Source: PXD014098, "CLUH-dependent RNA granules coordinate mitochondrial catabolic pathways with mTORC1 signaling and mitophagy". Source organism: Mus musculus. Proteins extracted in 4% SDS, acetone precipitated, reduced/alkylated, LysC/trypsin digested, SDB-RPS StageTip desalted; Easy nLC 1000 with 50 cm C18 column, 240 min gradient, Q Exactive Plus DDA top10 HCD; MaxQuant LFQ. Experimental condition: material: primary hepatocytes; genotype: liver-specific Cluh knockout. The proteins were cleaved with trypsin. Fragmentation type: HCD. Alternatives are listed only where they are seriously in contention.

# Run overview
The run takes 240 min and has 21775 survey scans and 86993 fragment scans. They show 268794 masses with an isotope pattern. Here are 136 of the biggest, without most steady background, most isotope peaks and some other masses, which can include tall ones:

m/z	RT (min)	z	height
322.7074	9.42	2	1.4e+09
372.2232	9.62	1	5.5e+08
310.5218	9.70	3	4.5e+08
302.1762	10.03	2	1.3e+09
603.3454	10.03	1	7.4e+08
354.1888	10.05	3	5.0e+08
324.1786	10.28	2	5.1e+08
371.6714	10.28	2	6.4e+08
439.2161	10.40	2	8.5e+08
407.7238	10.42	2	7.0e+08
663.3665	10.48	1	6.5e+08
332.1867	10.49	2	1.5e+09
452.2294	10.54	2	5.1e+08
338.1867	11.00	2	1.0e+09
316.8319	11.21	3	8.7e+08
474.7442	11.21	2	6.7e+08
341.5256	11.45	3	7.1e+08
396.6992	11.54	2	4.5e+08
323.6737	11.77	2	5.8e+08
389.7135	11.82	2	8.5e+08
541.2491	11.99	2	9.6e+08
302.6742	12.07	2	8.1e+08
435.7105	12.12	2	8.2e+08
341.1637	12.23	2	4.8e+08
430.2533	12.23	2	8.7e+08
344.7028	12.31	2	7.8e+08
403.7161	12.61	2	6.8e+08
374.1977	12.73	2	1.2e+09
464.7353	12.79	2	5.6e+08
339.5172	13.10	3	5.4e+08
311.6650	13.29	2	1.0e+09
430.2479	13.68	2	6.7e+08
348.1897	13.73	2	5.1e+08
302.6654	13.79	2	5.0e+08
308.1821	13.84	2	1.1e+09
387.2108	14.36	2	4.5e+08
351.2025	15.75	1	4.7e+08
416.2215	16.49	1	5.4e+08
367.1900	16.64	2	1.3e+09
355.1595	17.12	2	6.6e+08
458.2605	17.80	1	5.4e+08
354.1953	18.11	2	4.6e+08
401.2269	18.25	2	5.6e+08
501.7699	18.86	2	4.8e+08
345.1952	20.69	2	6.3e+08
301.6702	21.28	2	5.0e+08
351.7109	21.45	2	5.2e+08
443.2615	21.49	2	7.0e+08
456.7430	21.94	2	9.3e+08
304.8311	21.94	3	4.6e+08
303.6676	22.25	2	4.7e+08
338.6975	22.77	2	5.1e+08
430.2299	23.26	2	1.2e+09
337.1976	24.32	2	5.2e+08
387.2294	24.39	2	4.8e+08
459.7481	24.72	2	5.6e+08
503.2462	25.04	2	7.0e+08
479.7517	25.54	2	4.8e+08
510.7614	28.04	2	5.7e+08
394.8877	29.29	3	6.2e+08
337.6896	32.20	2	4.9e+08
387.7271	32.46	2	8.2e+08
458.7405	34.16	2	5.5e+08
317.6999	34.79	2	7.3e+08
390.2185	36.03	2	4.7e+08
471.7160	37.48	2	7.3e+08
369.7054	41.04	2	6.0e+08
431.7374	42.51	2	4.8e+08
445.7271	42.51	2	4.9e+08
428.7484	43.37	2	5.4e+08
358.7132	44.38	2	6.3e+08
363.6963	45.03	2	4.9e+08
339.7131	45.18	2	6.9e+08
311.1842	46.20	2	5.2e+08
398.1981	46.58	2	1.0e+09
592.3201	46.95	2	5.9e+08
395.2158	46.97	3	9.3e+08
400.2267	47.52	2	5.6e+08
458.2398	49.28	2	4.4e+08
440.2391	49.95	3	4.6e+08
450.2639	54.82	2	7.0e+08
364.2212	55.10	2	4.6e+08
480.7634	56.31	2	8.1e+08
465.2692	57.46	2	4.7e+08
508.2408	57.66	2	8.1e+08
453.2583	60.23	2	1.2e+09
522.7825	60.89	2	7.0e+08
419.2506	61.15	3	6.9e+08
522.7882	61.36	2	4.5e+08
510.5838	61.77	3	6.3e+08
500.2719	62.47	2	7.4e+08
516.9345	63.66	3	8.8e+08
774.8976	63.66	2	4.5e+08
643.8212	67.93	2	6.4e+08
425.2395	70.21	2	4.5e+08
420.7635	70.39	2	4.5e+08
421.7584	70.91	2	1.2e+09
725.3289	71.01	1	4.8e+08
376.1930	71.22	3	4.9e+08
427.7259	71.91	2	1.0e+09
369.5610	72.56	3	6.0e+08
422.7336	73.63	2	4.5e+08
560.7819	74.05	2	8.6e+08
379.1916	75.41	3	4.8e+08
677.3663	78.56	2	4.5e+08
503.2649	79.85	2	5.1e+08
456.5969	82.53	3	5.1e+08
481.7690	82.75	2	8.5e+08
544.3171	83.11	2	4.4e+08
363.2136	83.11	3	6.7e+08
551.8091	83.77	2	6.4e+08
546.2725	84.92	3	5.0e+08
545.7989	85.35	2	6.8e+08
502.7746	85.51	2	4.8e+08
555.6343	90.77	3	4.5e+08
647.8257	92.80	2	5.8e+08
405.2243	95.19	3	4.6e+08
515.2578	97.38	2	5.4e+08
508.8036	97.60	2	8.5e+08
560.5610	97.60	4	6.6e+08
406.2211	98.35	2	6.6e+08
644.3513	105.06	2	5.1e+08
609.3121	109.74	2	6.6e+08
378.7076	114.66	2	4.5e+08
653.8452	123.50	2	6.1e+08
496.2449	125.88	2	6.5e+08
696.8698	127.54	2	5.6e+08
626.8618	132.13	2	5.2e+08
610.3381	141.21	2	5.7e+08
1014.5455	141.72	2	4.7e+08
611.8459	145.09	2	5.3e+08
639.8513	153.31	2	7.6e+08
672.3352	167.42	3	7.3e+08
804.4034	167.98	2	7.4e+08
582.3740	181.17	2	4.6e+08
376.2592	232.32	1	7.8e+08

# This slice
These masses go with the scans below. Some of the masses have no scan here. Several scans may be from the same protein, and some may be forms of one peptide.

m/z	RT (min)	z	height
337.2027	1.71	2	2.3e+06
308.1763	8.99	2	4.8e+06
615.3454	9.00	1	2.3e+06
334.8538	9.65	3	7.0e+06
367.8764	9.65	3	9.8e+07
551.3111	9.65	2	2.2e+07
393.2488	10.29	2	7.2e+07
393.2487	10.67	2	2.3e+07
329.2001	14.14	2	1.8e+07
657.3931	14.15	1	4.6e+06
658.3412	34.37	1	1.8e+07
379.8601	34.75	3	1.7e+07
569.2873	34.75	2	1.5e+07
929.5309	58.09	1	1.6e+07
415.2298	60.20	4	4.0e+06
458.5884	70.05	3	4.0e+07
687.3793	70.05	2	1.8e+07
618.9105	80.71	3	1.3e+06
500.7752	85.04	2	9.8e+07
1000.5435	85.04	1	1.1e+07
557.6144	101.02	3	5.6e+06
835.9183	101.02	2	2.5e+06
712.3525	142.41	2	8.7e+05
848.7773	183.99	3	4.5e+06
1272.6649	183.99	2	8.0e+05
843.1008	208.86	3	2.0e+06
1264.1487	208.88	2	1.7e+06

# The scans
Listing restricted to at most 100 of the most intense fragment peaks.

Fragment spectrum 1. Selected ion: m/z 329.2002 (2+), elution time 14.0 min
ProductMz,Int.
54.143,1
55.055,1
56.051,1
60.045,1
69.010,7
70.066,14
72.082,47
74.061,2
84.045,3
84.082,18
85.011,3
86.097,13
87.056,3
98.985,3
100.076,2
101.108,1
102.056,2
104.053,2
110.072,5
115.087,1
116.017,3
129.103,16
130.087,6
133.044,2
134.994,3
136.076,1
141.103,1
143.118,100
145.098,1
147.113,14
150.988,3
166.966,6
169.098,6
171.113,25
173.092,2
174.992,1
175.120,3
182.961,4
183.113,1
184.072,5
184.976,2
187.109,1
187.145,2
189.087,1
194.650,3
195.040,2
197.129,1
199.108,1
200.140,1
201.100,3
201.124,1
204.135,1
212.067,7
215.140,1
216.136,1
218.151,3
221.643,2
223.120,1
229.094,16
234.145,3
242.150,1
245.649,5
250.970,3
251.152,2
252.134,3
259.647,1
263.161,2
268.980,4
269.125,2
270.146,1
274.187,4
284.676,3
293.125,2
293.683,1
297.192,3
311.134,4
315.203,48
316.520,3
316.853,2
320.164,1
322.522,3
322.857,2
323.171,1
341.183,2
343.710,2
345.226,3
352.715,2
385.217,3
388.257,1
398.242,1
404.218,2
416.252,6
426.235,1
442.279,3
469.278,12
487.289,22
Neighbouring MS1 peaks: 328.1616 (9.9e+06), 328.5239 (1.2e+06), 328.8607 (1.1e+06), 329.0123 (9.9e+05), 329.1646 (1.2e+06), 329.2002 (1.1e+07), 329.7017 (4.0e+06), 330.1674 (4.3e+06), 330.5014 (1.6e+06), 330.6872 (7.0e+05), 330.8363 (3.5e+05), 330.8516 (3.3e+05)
What each peak is:
147.113,y1 +K
218.151,y2 +A
315.203,y3 +P
416.252,y4 +T
487.289,y5 +A
293.683,y6++ +V
171.113,b2 +AV
242.150,b3 +A
129.103,y1-H2O
130.087,y1-NH3
200.140,y2-H2O
201.124,y2-NH3
297.192,y3-H2O
398.242,y4-H2O
469.278,y5-H2O
284.676,y6-H2O++
143.118,a2
141.103,int PA-CO
145.098,int AT-CO
169.098,int PA
173.092,int AT
199.108,int TP
252.134,int ATP-H2O
270.146,int ATP
341.183,int ATPA
70.066,immonium P
72.082,immonium V
74.061,immonium T
84.082,immonium K-NH3
101.108,immonium K
Candidates:
1) AVATPAK: confident, 98%
Source protein: Nucleolin (Ncl, P09405)

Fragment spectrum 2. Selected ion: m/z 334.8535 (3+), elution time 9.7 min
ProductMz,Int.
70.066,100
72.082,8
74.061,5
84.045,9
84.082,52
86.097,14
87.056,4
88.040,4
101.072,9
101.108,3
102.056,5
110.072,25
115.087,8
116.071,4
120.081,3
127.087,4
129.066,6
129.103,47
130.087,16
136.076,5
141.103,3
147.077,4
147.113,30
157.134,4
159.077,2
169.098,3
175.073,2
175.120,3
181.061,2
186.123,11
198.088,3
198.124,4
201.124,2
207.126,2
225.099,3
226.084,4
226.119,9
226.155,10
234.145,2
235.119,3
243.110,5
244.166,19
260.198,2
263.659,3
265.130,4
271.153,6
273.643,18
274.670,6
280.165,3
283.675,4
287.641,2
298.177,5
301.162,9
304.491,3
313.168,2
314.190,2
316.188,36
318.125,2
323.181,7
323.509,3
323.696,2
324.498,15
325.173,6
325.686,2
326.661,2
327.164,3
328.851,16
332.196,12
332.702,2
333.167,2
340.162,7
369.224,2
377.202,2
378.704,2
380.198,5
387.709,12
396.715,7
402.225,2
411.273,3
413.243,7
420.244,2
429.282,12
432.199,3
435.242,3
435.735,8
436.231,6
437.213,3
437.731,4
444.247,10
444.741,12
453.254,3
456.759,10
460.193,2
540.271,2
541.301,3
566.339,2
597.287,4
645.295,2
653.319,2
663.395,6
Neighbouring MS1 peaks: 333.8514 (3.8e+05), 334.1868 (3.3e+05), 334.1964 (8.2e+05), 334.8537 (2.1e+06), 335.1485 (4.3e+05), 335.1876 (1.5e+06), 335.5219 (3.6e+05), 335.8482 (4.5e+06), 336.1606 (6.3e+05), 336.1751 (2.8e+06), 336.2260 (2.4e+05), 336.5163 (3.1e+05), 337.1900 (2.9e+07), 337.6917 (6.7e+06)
What each peak is:
147.113,y1 +K
74.061,y1++
244.166,y2 +P
429.282,y4 +GK
566.339,y5 +H
283.675,y5++
663.395,y6 +P
453.254,y8++ +QN
226.119,b2 +PQ
340.162,b3 +N
437.213,b4 +P
287.641,b5++ +H
380.198,b7++ +GK
129.103,y1-H2O
130.087,y1-NH3
226.155,y2-H2O
411.273,y4-H2O
444.741,y8-NH3++
198.124,a2
328.851,prec-H2O+++
323.181,int HGK
70.066,immonium P
84.045,immonium Q-NH3
84.082,immonium K-NH3
87.056,immonium N
101.072,immonium Q
101.108,immonium K
110.072,immonium H
Candidates:
1) PQNPHGKPK: confident, 99%
Source protein: Nucleolin (Ncl, P09405)

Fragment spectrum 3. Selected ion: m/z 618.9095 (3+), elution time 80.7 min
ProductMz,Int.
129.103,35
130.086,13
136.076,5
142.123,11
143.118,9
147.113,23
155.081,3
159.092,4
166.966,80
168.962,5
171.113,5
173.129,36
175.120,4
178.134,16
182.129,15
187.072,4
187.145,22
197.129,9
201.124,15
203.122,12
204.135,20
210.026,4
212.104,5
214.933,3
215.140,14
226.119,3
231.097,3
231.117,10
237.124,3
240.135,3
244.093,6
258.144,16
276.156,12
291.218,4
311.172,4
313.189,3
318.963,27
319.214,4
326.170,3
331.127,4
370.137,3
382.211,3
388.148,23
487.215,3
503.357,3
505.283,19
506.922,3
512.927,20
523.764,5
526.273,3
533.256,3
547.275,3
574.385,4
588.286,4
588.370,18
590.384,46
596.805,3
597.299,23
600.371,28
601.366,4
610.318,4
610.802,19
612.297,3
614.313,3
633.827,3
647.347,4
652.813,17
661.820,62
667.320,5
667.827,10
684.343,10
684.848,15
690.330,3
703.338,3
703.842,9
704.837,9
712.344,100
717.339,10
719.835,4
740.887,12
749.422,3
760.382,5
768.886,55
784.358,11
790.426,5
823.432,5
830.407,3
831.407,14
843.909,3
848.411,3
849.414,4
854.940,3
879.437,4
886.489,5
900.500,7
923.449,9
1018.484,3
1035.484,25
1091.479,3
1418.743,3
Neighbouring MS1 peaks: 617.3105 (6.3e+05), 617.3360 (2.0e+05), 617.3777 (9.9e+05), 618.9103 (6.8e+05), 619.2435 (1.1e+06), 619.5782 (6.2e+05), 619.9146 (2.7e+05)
What each peak is: none made
Candidates: unassigned

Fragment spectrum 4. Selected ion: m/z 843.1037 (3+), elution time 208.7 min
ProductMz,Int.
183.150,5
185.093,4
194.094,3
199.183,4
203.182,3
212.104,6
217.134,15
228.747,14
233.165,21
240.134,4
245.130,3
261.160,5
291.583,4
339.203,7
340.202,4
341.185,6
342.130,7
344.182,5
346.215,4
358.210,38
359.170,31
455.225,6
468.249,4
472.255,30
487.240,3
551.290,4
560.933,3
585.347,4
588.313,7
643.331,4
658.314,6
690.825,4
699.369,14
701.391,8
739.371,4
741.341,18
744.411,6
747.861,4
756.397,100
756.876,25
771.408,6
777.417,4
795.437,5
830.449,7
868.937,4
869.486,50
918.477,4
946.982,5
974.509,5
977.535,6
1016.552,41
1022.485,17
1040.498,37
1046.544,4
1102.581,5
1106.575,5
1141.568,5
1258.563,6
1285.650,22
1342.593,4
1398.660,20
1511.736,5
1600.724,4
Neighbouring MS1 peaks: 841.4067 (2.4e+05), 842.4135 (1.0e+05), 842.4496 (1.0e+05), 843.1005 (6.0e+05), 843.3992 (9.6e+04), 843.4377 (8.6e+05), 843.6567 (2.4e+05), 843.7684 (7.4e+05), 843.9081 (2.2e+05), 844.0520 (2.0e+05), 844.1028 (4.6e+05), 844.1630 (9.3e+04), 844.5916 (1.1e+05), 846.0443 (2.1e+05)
What each peak is:
261.160,y2 +NK
358.210,y3 +P
472.255,y4 +N
585.347,y5 +L
699.369,y6 +N
756.397,y7 +G
869.486,y8 +I
1016.552,y9 +F
744.411,y13++
240.134,b2 +(-17.03)-QK
339.203,b3 +V
468.249,b4 +E
741.341,b7 +GSE
1040.498,b10 +PTT
1398.660,b13 +PFN
1511.736,b14 +L
341.185,y3-NH3
455.225,y4-NH3
739.371,y7-NH3
1022.485,b10-H2O
690.825,b13-H2O++
747.861,b14-NH3++
212.104,int NP
217.134,int PF-CO
245.130,int PF
359.170,int PFN
Candidates:
1) (-17.03)-QKVEGSEPTTPFNLFIGNLNPNK: confident, 99%
Source protein: Nucleolin (Ncl, P09405)

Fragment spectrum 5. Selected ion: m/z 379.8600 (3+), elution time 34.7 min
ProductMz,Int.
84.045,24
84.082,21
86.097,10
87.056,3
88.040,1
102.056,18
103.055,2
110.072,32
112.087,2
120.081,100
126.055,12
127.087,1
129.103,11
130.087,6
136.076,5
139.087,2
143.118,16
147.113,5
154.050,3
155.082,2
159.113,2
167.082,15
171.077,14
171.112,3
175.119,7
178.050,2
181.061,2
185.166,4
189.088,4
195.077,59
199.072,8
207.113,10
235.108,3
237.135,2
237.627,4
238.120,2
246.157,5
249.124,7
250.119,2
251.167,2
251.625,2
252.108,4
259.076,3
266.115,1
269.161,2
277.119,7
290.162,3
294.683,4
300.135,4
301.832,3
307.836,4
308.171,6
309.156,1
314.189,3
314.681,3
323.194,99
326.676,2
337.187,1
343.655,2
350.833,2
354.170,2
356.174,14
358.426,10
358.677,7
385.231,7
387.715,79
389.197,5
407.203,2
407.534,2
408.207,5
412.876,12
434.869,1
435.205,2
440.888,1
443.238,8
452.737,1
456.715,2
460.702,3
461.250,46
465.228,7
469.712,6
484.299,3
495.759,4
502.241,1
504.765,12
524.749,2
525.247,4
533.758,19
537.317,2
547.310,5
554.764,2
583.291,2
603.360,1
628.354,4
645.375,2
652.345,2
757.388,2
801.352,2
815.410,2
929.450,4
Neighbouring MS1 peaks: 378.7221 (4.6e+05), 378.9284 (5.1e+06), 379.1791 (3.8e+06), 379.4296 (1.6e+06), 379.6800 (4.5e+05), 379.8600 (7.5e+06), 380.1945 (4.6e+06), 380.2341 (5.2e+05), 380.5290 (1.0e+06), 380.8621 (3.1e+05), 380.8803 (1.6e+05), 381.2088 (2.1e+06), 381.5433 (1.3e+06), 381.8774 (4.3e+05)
What each peak is:
175.119,y1 +R
246.157,y2 +A
251.167,y4++ +VR
294.683,y5++ +S
645.375,y6 +G
323.194,y6++
387.715,y7++ +E
461.250,y8++ +F
307.836,y8+++
504.765,y9++ +S
385.231,y3-NH3
484.299,y4-NH3
628.354,y6-NH3
314.189,y6-H2O++
314.681,y6-NH3++
452.737,y8-NH3++
495.759,y9-H2O++
199.072,b2-H2O
102.056,a1
189.088,a2
207.113,int SF-CO
235.108,int SF
249.124,int FE-CO
277.119,int FE
84.045,immonium E-H2O
112.087,immonium R-NH3
120.081,immonium F
Candidates:
1) ESFEGSVRAR: confident, 99%
Source protein: Nucleolin (Ncl, P09405)
Looks chimeric with: EM(+15.99)AVHNYDRFSK, charge 4, m/z 378.93; its peaks: y1 147.113, y4 537.317, y5 652.345, y6 815.410, y7 929.450

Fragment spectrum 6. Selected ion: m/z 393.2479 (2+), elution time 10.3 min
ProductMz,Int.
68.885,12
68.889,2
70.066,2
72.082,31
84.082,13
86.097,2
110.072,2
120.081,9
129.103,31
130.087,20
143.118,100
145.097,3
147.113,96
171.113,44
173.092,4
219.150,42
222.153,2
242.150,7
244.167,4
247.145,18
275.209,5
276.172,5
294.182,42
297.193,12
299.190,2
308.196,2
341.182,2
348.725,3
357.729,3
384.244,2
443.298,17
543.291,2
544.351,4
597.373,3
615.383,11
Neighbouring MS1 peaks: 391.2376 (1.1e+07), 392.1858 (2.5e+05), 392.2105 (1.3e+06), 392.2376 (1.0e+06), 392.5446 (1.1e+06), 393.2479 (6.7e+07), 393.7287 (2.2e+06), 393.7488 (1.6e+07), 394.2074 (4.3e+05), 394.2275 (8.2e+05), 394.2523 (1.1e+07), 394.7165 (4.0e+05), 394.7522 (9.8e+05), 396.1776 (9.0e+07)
Against scan 1, the neutral mass is about 128.10 Da heavier. The peaks in common include that scan's b2, b3 and y1. Shifted by that mass, divided by the ion's charge: that scan's y3 to 443.298 (y4 here), y4 to 544.351 (y5 here), y5 to 615.383 (y6 here), y6++ to 357.729 (y7++ here).
What each peak is:
147.113,y1 +K
275.209,y2 +K
443.298,y4 +PA
222.153,y4++
544.351,y5 +T
615.383,y6 +A
308.196,y6++
357.729,y7++ +V
171.113,b2 +AV
242.150,b3 +A
129.103,y1-H2O
130.087,y1-NH3
597.373,y6-H2O
299.190,y6-H2O++
348.725,y7-H2O++
143.118,a2
384.244,prec-H2O++
145.097,int AT-CO
173.092,int AT
297.193,int PAK
341.182,int ATPA
70.066,immonium P
72.082,immonium V
84.082,immonium K-NH3
Candidates:
1) AVATPAKK: confident, 99%
Source protein: Nucleolin (Ncl, P09405)

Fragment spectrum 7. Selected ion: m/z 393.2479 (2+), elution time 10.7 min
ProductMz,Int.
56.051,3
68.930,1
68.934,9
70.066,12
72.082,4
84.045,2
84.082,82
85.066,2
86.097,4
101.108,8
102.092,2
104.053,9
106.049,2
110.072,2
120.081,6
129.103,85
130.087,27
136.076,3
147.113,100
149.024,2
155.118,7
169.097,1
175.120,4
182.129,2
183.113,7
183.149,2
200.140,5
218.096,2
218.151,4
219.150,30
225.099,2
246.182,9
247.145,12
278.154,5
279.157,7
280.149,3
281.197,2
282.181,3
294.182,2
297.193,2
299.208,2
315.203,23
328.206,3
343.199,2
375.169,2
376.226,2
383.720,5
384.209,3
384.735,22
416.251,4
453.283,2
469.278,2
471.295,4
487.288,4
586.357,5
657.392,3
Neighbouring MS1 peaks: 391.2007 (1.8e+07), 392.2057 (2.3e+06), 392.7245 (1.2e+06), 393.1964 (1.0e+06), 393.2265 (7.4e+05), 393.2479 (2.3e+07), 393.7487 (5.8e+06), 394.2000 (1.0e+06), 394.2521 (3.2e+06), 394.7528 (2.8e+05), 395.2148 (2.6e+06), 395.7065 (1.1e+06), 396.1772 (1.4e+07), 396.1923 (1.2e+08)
Compared with scan 1, the neutral mass is about 128.10 Da heavier. The peaks in common include scan 1's y1, y2, y3, y4 and y5. Shifted by that mass: scan 1's b2 to 299.208 (b3 here).
What each peak is:
147.113,y1 +K
218.151,y2 +A
315.203,y3 +P
416.251,y4 +T
487.288,y5 +A
586.357,y6 +V
657.392,y7 +A
200.140,b2 +KA
299.208,b3 +V
471.295,b5 +AT
129.103,y1-H2O
130.087,y1-NH3
297.193,y3-H2O
469.278,y5-H2O
182.129,b2-H2O
183.113,b2-NH3
281.197,b3-H2O
282.181,b3-NH3
453.283,b5-H2O
101.108,a1
384.735,prec-NH3++
169.097,int PA
343.199,int AVAT
70.066,immonium P
72.082,immonium V
84.082,immonium K-NH3
Candidates:
1) KAVATPAK: confident, 99%
Source protein: Nucleolin (Ncl, P09405)

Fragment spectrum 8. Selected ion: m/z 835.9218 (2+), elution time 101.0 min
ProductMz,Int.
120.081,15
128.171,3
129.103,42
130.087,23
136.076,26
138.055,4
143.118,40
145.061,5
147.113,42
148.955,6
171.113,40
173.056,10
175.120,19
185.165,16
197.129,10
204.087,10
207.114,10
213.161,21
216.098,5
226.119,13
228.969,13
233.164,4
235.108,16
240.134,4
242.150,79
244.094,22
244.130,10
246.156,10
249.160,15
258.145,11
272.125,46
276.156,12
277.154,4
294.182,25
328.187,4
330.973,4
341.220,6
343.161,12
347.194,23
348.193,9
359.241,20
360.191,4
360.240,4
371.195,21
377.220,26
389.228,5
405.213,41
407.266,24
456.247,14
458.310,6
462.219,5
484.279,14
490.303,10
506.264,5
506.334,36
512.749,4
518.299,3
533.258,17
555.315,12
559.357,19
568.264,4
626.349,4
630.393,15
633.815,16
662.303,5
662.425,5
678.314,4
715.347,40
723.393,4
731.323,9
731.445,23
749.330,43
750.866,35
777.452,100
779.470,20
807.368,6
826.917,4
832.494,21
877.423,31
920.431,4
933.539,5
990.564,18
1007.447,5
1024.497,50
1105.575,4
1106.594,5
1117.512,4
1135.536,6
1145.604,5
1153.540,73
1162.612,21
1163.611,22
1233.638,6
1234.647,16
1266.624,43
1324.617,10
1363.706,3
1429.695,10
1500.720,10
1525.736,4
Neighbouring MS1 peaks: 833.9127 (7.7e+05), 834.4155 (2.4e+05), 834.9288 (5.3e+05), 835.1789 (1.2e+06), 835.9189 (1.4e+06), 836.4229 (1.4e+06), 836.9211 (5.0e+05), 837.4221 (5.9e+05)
What each peak is:
147.113,y1 +K
276.156,y2 +E
347.194,y3 +A
462.219,y4 +D
533.258,y5 +A
662.303,y6 +E
749.330,y7 +S
877.423,y8 +K
1024.497,y9 +F
512.749,y9++
1153.540,y10 +E
1266.624,y11 +I
633.815,y11++
1429.695,y12 +Y
715.347,y12++
1500.720,y13 +A
750.866,y13++
171.113,b2 +GI
242.150,b3 +A
405.213,b4 +Y
518.299,b5 +I
129.103,y1-H2O
130.087,y1-NH3
258.145,y2-H2O
731.323,y7-H2O
1135.536,y10-H2O
568.264,y10-H2O++
143.118,a2
377.220,a4
490.303,a5
826.917,prec-H2O++
207.114,int AY-CO
235.108,int AY
249.160,int YI-CO
277.154,int YI
348.193,int IAY
120.081,immonium F
136.076,immonium Y
Candidates:
1) GIAYIEFKSEADAEK: confident, 99%
Source protein: Nucleolin (Ncl, P09405)

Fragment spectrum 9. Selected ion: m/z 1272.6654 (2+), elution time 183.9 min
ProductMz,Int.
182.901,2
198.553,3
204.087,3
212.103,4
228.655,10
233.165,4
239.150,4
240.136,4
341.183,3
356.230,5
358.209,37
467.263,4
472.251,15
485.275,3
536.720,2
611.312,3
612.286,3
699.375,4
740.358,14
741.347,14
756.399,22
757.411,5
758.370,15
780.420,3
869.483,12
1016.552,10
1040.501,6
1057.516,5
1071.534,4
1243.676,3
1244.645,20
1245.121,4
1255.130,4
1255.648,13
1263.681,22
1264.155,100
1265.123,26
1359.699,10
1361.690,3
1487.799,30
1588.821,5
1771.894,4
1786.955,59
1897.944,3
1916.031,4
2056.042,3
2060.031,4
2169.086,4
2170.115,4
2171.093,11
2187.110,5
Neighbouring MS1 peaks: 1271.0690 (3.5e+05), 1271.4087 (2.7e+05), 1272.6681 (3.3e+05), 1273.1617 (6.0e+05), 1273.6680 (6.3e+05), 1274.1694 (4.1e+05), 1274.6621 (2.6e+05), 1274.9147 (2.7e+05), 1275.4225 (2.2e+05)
Relative to scan 4, this peptide measures about 17.03 Da heavier. The peaks in common include that scan's y3, y4, y6, y7, y8 and y9. Moved by the same mass: scan 4's b3 to 356.230, b4 to 485.275, b7 to 758.370, b10 to 1057.516.
What each peak is:
358.209,y3 +PNK
472.251,y4 +N
699.375,y6 +NL
756.399,y7 +G
869.483,y8 +I
1016.552,y9 +F
1243.676,y11 +NL
1487.799,y13 +PF
1786.955,y16 +PTT
2060.031,y19 +GSE
356.230,b3 +QKV
485.275,b4 +E
758.370,b7 +GSE
1057.516,b10 +PTT
2187.110,b20
341.183,y3-NH3
2171.093,y20-H2O
239.150,b2-H2O
240.136,b2-NH3
467.263,b4-H2O
611.312,b6-H2O
740.358,b7-H2O
741.347,b7-NH3
1040.501,b10-NH3
1771.894,b16-NH3
2056.042,b19-NH3
2169.086,b20-H2O
1264.155,prec-NH3++
212.103,int NP
Candidates:
1) QKVEGSEPTTPFNLFIGNLNPNK: confident, 99%
Source protein: Nucleolin (Ncl, P09405)

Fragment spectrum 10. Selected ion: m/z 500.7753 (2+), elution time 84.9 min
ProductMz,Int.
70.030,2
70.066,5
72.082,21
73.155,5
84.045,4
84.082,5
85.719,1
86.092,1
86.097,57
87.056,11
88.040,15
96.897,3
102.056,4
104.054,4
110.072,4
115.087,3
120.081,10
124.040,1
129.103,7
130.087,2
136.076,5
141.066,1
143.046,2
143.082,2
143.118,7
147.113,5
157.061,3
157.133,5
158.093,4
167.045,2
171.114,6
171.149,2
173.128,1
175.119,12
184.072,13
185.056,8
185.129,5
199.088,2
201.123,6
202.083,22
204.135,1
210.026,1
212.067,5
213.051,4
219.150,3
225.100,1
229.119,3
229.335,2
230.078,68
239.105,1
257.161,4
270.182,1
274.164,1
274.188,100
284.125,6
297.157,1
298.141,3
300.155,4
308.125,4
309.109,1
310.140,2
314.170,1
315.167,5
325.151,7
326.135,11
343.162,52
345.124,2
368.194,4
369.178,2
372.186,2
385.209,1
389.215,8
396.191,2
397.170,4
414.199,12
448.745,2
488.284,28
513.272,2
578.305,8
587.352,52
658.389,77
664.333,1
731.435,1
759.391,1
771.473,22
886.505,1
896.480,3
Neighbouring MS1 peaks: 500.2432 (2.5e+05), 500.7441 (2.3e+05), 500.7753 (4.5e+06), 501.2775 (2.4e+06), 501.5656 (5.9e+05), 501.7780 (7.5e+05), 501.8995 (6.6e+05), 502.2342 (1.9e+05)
What each peak is:
175.119,y1 +R
274.188,y2 +V
389.215,y3 +D
488.284,y4 +V
587.352,y5 +V
658.389,y6 +A
771.473,y7 +L
886.505,y8 +D
230.078,b2 +ND
343.162,b3 +L
414.199,b4 +A
513.272,b5 +V
158.093,y1-NH3
257.161,y2-NH3
372.186,y3-NH3
212.067,b2-H2O
213.051,b2-NH3
325.151,b3-H2O
326.135,b3-NH3
396.191,b4-H2O
397.170,b4-NH3
87.056,a1
202.083,a2
315.167,a3
143.118,int AV-CO
157.133,int LA-CO
171.114,int AV
185.129,int LA
201.123,int DL-CO
229.119,int DL
270.182,int AVV
300.155,int DLA
314.170,int VVD
385.209,int AVVD
72.082,immonium V
86.097,immonium L/I
88.040,immonium D
Candidates:
1) NDLAVVDVR: confident, 99%
Source protein: Nucleolin (Ncl, P09405)

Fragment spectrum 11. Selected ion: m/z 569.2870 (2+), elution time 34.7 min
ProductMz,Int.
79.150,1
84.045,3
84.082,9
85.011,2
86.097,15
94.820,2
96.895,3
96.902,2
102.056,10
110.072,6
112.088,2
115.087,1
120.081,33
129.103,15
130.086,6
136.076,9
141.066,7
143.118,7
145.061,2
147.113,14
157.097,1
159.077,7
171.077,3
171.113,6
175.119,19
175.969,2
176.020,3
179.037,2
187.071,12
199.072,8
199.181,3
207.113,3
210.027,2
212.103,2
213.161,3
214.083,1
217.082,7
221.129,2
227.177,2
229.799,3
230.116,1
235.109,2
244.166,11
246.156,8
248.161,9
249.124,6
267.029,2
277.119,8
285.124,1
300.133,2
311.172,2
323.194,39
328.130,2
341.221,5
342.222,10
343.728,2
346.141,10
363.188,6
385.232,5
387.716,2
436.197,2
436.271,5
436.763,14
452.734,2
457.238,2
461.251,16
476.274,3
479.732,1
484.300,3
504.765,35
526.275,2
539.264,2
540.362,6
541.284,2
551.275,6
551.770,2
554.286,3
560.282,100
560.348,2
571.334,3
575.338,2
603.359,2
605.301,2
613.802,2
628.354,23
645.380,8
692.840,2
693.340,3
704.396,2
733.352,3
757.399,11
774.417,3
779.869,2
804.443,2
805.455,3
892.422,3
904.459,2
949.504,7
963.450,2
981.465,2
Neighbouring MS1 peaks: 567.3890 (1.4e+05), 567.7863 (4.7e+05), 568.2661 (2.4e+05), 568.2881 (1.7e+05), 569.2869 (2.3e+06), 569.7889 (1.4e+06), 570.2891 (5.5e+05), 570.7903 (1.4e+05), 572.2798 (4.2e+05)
The same neutral mass as scan 5, in a different charge state and at about the same time. Recurring here: that scan's y1, y2, y6, y6++, y7++, y8++ and y9++.
What each peak is:
175.119,y1 +R
246.156,y2 +A
645.380,y6
323.194,y6++
774.417,y7 +E
387.716,y7++
461.251,y8++ +F
504.765,y9++ +S
217.082,b2 +ES
892.422,b8
963.450,b9 +A
385.232,y3-NH3
484.300,y4-NH3
571.334,y5-NH3
628.354,y6-NH3
757.399,y7-NH3
904.459,y8-NH3
452.734,y8-NH3++
199.072,b2-H2O
346.141,b3-H2O
102.056,a1
560.282,prec-H2O++
145.061,int GS
207.113,int SF-CO
235.109,int SF
249.124,int FE-CO
277.119,int FE
84.045,immonium E-H2O
112.088,immonium R-NH3
120.081,immonium F
Candidates:
1) ESFEGSVRAR: confident, 99%
Source protein: Nucleolin (Ncl, P09405)
Looks chimeric with: ADGSTQVIDTK, charge 2, m/z 567.79; its peaks: y1 147.113, b2 187.071, y2 248.161, y3 363.188, y4 476.274, y5 575.338, y7 804.443

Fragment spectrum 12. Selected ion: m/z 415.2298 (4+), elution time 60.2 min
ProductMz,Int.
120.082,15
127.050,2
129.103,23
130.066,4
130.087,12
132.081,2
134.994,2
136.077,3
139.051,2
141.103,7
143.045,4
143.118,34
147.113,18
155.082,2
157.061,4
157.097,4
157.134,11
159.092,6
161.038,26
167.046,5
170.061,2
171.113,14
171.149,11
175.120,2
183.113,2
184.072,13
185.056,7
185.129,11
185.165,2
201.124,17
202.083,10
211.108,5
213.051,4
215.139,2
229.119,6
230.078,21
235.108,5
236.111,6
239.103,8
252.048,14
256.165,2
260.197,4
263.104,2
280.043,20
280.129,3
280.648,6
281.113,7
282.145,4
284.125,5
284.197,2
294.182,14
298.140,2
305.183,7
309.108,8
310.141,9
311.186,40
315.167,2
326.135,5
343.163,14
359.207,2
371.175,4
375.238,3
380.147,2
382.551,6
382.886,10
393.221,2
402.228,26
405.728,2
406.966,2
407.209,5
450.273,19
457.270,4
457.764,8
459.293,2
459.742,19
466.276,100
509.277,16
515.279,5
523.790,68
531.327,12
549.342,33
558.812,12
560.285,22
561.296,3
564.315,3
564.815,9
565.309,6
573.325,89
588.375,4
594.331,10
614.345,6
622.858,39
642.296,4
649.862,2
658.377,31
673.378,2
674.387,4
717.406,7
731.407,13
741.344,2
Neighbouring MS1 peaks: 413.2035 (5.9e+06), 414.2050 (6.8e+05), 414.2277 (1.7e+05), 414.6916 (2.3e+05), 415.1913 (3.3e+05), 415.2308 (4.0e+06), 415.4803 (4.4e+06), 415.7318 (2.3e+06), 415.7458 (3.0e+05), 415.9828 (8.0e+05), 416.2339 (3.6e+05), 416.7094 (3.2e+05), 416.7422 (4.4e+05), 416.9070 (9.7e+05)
What each peak is:
147.113,y1 +K
466.276,y8++
311.186,y8+++
523.790,y9++ +D
573.325,y10++ +V
382.551,y10+++
622.858,y11++ +V
658.377,y12++ +A
230.078,b2 +ND
343.163,b3 +L
129.103,y1-H2O
130.087,y1-NH3
457.270,y8-H2O++
457.764,y8-NH3++
515.279,y9-NH3++
564.315,y10-H2O++
564.815,y10-NH3++
614.345,y11-NH3++
649.862,y12-NH3++
213.051,b2-NH3
326.135,b3-NH3
594.331,b6-H2O
202.083,a2
315.167,a3
143.118,int AV-CO
157.134,int LA-CO
171.113,int AV
185.129,int LA
201.124,int DL-CO
229.119,int DL
284.197,int LAV
Candidates:
1) NDLAVVDVRTGTNRK: confident, 99%
Source protein: Nucleolin (Ncl, P09405)

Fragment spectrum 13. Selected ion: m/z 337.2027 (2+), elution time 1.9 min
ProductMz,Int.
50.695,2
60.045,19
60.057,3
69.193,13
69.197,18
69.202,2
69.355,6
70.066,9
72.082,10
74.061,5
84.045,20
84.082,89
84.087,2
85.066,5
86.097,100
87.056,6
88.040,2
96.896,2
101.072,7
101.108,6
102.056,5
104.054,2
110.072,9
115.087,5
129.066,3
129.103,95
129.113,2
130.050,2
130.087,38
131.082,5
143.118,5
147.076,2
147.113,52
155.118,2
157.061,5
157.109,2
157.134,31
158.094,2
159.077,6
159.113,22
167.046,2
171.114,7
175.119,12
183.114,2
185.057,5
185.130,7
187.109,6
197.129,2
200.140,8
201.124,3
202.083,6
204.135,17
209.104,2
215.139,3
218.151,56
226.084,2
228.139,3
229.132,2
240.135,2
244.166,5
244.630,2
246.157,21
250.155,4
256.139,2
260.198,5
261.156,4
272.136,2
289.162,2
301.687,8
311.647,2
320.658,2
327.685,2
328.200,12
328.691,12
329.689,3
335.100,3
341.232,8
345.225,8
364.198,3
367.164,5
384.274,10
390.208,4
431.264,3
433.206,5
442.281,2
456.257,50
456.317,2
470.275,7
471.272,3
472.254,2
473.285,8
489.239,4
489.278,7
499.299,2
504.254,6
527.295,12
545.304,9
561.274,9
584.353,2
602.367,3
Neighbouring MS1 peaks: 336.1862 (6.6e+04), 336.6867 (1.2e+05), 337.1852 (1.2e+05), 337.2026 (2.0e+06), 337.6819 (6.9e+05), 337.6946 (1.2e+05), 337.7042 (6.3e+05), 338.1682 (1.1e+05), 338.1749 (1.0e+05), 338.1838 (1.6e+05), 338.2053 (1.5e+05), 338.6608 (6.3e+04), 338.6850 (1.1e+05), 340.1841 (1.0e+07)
What each peak is:
147.113,y1 +K
218.151,y2 +A
545.304,y6
328.200,b4
456.257,b5 +Q
527.295,b6 +A
129.103,y1-H2O
130.087,y1-NH3
200.140,y2-H2O
201.124,y2-NH3
240.135,b3-NH3
101.108,a1
499.299,a6
328.691,prec-NH3++
84.045,immonium Q-NH3
84.082,immonium K-NH3
101.072,immonium Q
Candidates:
1) KGAAQAK: fairly confident, 85%
Source protein: Nucleolin (Ncl, P09405)

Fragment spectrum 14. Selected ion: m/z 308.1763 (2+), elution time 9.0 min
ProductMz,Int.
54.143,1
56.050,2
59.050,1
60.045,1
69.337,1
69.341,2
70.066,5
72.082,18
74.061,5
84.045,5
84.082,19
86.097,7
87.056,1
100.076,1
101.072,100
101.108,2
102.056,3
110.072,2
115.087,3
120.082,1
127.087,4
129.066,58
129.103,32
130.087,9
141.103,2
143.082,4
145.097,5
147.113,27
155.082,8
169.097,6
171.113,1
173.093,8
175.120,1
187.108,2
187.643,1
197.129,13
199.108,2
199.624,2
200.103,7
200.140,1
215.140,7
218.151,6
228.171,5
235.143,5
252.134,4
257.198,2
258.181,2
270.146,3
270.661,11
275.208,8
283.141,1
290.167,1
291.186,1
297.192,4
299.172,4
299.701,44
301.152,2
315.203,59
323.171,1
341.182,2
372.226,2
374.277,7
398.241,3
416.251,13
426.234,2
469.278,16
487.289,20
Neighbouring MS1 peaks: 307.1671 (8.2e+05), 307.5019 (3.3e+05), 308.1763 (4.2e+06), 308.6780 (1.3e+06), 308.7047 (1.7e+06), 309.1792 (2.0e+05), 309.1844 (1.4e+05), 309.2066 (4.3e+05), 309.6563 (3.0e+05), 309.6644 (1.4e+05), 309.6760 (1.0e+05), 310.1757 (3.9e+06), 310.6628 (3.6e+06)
What each peak is:
147.113,y1 +K
218.151,y2 +A
315.203,y3 +P
416.251,y4 +T
487.289,y5 +A
129.066,b2 +GA
200.103,b3 +A
301.152,b4 +T
129.103,y1-H2O
130.087,y1-NH3
200.140,y2-H2O
297.192,y3-H2O
398.241,y4-H2O
199.624,y4-H2O++
469.278,y5-H2O
235.143,y5-H2O++
270.661,y6-H2O++
283.141,b4-H2O
101.072,a2
299.172,prec-H2O++
115.087,int AA-CO
141.103,int PA-CO
143.082,int AA
145.097,int AT-CO
155.082,int AT-H2O
169.097,int PA
171.113,int TP-CO
173.093,int AT
199.108,int TP
252.134,int ATP-H2O
270.146,int ATP
341.182,int AATP
70.066,immonium P
74.061,immonium T
84.082,immonium K-NH3
101.108,immonium K
Candidates:
1) GAATPAK: confident, 98%
Source protein: Nucleolin (Ncl, P09405)

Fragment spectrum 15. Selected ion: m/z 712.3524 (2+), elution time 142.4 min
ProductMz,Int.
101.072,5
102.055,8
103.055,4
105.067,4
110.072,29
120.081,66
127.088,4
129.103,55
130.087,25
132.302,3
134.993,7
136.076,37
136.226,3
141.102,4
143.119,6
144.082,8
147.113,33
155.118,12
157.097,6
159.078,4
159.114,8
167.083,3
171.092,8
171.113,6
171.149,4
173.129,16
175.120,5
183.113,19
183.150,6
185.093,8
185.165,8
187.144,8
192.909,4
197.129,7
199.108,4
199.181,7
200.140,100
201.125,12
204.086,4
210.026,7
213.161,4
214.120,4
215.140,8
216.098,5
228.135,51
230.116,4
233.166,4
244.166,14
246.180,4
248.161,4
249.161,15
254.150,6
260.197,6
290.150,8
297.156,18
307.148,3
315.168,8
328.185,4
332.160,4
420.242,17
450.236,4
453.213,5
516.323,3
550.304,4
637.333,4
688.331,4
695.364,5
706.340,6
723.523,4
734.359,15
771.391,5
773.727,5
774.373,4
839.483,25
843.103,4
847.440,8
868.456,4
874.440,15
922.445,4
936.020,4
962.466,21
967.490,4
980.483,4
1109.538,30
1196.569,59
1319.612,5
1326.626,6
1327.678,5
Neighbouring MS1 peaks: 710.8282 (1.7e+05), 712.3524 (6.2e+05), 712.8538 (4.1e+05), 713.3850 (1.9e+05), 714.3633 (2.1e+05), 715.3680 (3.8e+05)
What each peak is:
147.113,y1 +K
260.197,y2 +L
734.359,y6
847.440,y7 +I
962.466,y8 +N(+0.98)
1109.538,y9 +F
1196.569,y10 +S
228.135,b2 +NL
315.168,b3 +S
129.103,y1-H2O
130.087,y1-NH3
297.156,b3-H2O
774.373,b7-NH3
200.140,a2
173.129,int LS-CO
183.113,int LS-H2O
187.144,int IT-CO
197.129,int IT-H2O
201.125,int LS
215.140,int IT
102.055,immonium E
120.081,immonium F
Candidates:
1) NLSFN(+0.98)ITEDELK: confident, 99%
Source protein: Nucleolin (Ncl, P09405)

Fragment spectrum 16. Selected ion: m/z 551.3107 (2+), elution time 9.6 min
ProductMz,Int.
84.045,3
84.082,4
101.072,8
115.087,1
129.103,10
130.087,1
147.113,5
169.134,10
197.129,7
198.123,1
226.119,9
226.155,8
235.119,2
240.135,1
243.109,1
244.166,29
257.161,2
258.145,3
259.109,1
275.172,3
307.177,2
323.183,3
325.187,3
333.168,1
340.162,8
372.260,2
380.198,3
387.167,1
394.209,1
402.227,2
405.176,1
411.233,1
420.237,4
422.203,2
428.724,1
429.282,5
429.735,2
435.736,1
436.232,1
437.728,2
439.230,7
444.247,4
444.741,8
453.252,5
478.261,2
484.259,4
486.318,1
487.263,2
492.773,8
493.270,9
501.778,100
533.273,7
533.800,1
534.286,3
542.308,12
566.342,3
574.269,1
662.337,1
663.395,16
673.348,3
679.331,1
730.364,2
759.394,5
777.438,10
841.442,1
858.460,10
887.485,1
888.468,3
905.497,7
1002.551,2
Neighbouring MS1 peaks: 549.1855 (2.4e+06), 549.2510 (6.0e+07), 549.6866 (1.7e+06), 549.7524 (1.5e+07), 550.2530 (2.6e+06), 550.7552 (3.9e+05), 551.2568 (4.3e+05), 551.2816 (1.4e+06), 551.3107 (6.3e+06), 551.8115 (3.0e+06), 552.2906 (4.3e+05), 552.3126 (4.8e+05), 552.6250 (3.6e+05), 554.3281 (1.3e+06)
Compared with scan 2, the neutral mass is about 99.07 Da heavier. The two peak together, so the shorter may have broken off the longer in the ion source. The peaks in common include scan 2's y1, y2, y4, y5, y6 and y8++. Shifted by that mass, divided by the ion's charge: that scan's b2 to 325.187 (b3 here), b3 to 439.230 (b4 here), b7++ to 429.735 (b8++ here).
What each peak is:
147.113,y1 +K
244.166,y2 +P
372.260,y3 +K
429.282,y4 +G
566.342,y5 +H
663.395,y6 +P
777.438,y7 +N
905.497,y8 +Q
453.252,y8++
1002.551,y9 +P
501.778,y9++
197.129,b2 +VP
325.187,b3 +Q
439.230,b4 +N
673.348,b6 +PH
730.364,b7 +G
858.460,b8 +K
429.735,b8++
478.261,b9++ +P
129.103,y1-H2O
130.087,y1-NH3
226.155,y2-H2O
888.468,y8-NH3
444.741,y8-NH3++
493.270,y9-NH3++
307.177,b3-H2O
422.203,b4-NH3
169.134,a2
411.233,a4
542.308,prec-H2O++
198.123,int PQ-CO
226.119,int PQ
235.119,int PH
243.109,int QN
323.183,int HGK
340.162,int PQN
420.237,int PHGK
84.045,immonium Q-NH3
84.082,immonium K-NH3
101.072,immonium Q
Candidates:
1) VPQNPHGKPK: confident, 99%
Source protein: Nucleolin (Ncl, P09405)

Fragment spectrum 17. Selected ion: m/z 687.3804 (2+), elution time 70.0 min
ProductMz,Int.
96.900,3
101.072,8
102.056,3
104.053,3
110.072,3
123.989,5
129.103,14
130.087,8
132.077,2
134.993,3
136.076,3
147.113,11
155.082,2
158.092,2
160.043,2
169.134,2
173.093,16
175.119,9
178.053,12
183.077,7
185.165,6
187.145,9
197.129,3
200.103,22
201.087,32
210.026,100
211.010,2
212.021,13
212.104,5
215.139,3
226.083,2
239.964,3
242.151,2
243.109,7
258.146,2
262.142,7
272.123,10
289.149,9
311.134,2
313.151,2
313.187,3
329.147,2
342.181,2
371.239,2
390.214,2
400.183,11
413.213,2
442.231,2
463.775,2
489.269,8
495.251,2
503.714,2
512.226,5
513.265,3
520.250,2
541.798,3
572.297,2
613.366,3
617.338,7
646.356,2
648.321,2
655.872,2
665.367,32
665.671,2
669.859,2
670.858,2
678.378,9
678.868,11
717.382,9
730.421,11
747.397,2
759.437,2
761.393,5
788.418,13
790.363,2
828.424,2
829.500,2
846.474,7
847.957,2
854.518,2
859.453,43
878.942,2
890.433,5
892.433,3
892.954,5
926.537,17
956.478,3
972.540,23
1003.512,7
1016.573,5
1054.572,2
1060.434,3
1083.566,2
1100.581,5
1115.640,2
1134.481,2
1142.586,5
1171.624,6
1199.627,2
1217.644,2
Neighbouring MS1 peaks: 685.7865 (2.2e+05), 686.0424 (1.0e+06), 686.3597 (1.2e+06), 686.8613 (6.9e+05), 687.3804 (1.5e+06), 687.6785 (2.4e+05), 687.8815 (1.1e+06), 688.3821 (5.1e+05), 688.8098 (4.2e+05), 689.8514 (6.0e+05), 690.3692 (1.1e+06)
What each peak is:
175.119,y1 +R
520.250,y5
761.393,y7 +LQ
890.433,y8 +E
1003.512,y9 +L
215.139,b2 +TI
371.239,b3 +R
613.366,b5 +LE
854.518,b7 +LQ
1199.627,b11
158.092,y1-NH3
1142.586,y10-NH3
197.129,b2-H2O
187.145,a2
678.378,prec-H2O++
678.868,prec-NH3++
101.072,immonium Q
102.056,immonium E
Candidates:
1) TIRLELQGSNSR: fairly confident, 90%
Source protein: Nucleolin (Ncl, P09405)

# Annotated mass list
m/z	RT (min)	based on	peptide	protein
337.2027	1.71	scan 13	KGAAQAK	Ncl
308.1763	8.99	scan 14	GAATPAK	Ncl
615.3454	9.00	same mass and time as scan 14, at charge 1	GAATPAK	Ncl
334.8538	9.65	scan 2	PQNPHGKPK	Ncl
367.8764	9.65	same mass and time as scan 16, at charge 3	VPQNPHGKPK	Ncl
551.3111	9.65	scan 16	VPQNPHGKPK	Ncl
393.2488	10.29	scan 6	AVATPAKK	Ncl
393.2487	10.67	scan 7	KAVATPAK	Ncl
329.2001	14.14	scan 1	AVATPAK	Ncl
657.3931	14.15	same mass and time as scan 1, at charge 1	AVATPAK	Ncl
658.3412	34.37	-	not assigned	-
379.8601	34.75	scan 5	ESFEGSVRAR	Ncl
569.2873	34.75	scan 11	ESFEGSVRAR	Ncl
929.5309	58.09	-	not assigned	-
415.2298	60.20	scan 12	NDLAVVDVRTGTNRK	Ncl
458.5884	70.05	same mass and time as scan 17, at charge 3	TIRLELQGSNSR	Ncl
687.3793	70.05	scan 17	TIRLELQGSNSR	Ncl
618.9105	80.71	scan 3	not assigned	-
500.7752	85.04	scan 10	NDLAVVDVR	Ncl
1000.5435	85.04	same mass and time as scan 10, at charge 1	NDLAVVDVR	Ncl
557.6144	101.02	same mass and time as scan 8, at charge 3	GIAYIEFKSEADAEK	Ncl
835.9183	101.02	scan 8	GIAYIEFKSEADAEK	Ncl
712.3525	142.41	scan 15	NLSFN(+0.98)ITEDELK	Ncl
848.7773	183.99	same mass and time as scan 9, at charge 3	QKVEGSEPTTPFNLFIGNLNPNK	Ncl
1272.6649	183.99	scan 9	QKVEGSEPTTPFNLFIGNLNPNK	Ncl
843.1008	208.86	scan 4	(-17.03)-QKVEGSEPTTPFNLFIGNLNPNK	Ncl
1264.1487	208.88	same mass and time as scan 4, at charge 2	(-17.03)-QKVEGSEPTTPFNLFIGNLNPNK	Ncl

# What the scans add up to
- Scans 1, 2, 4, 5, 6, 7, 8, 9, 10, 11, 12, 13, 14, 15, 16 and 17: 14 peptides of Nucleolin (Ncl, P09405). These scans cover residues 88-96, 110-116, 126-132, 298-320, 336-350, 401-412, 432-446, 515-524, 553-564 and 587-596 of its 707 residues.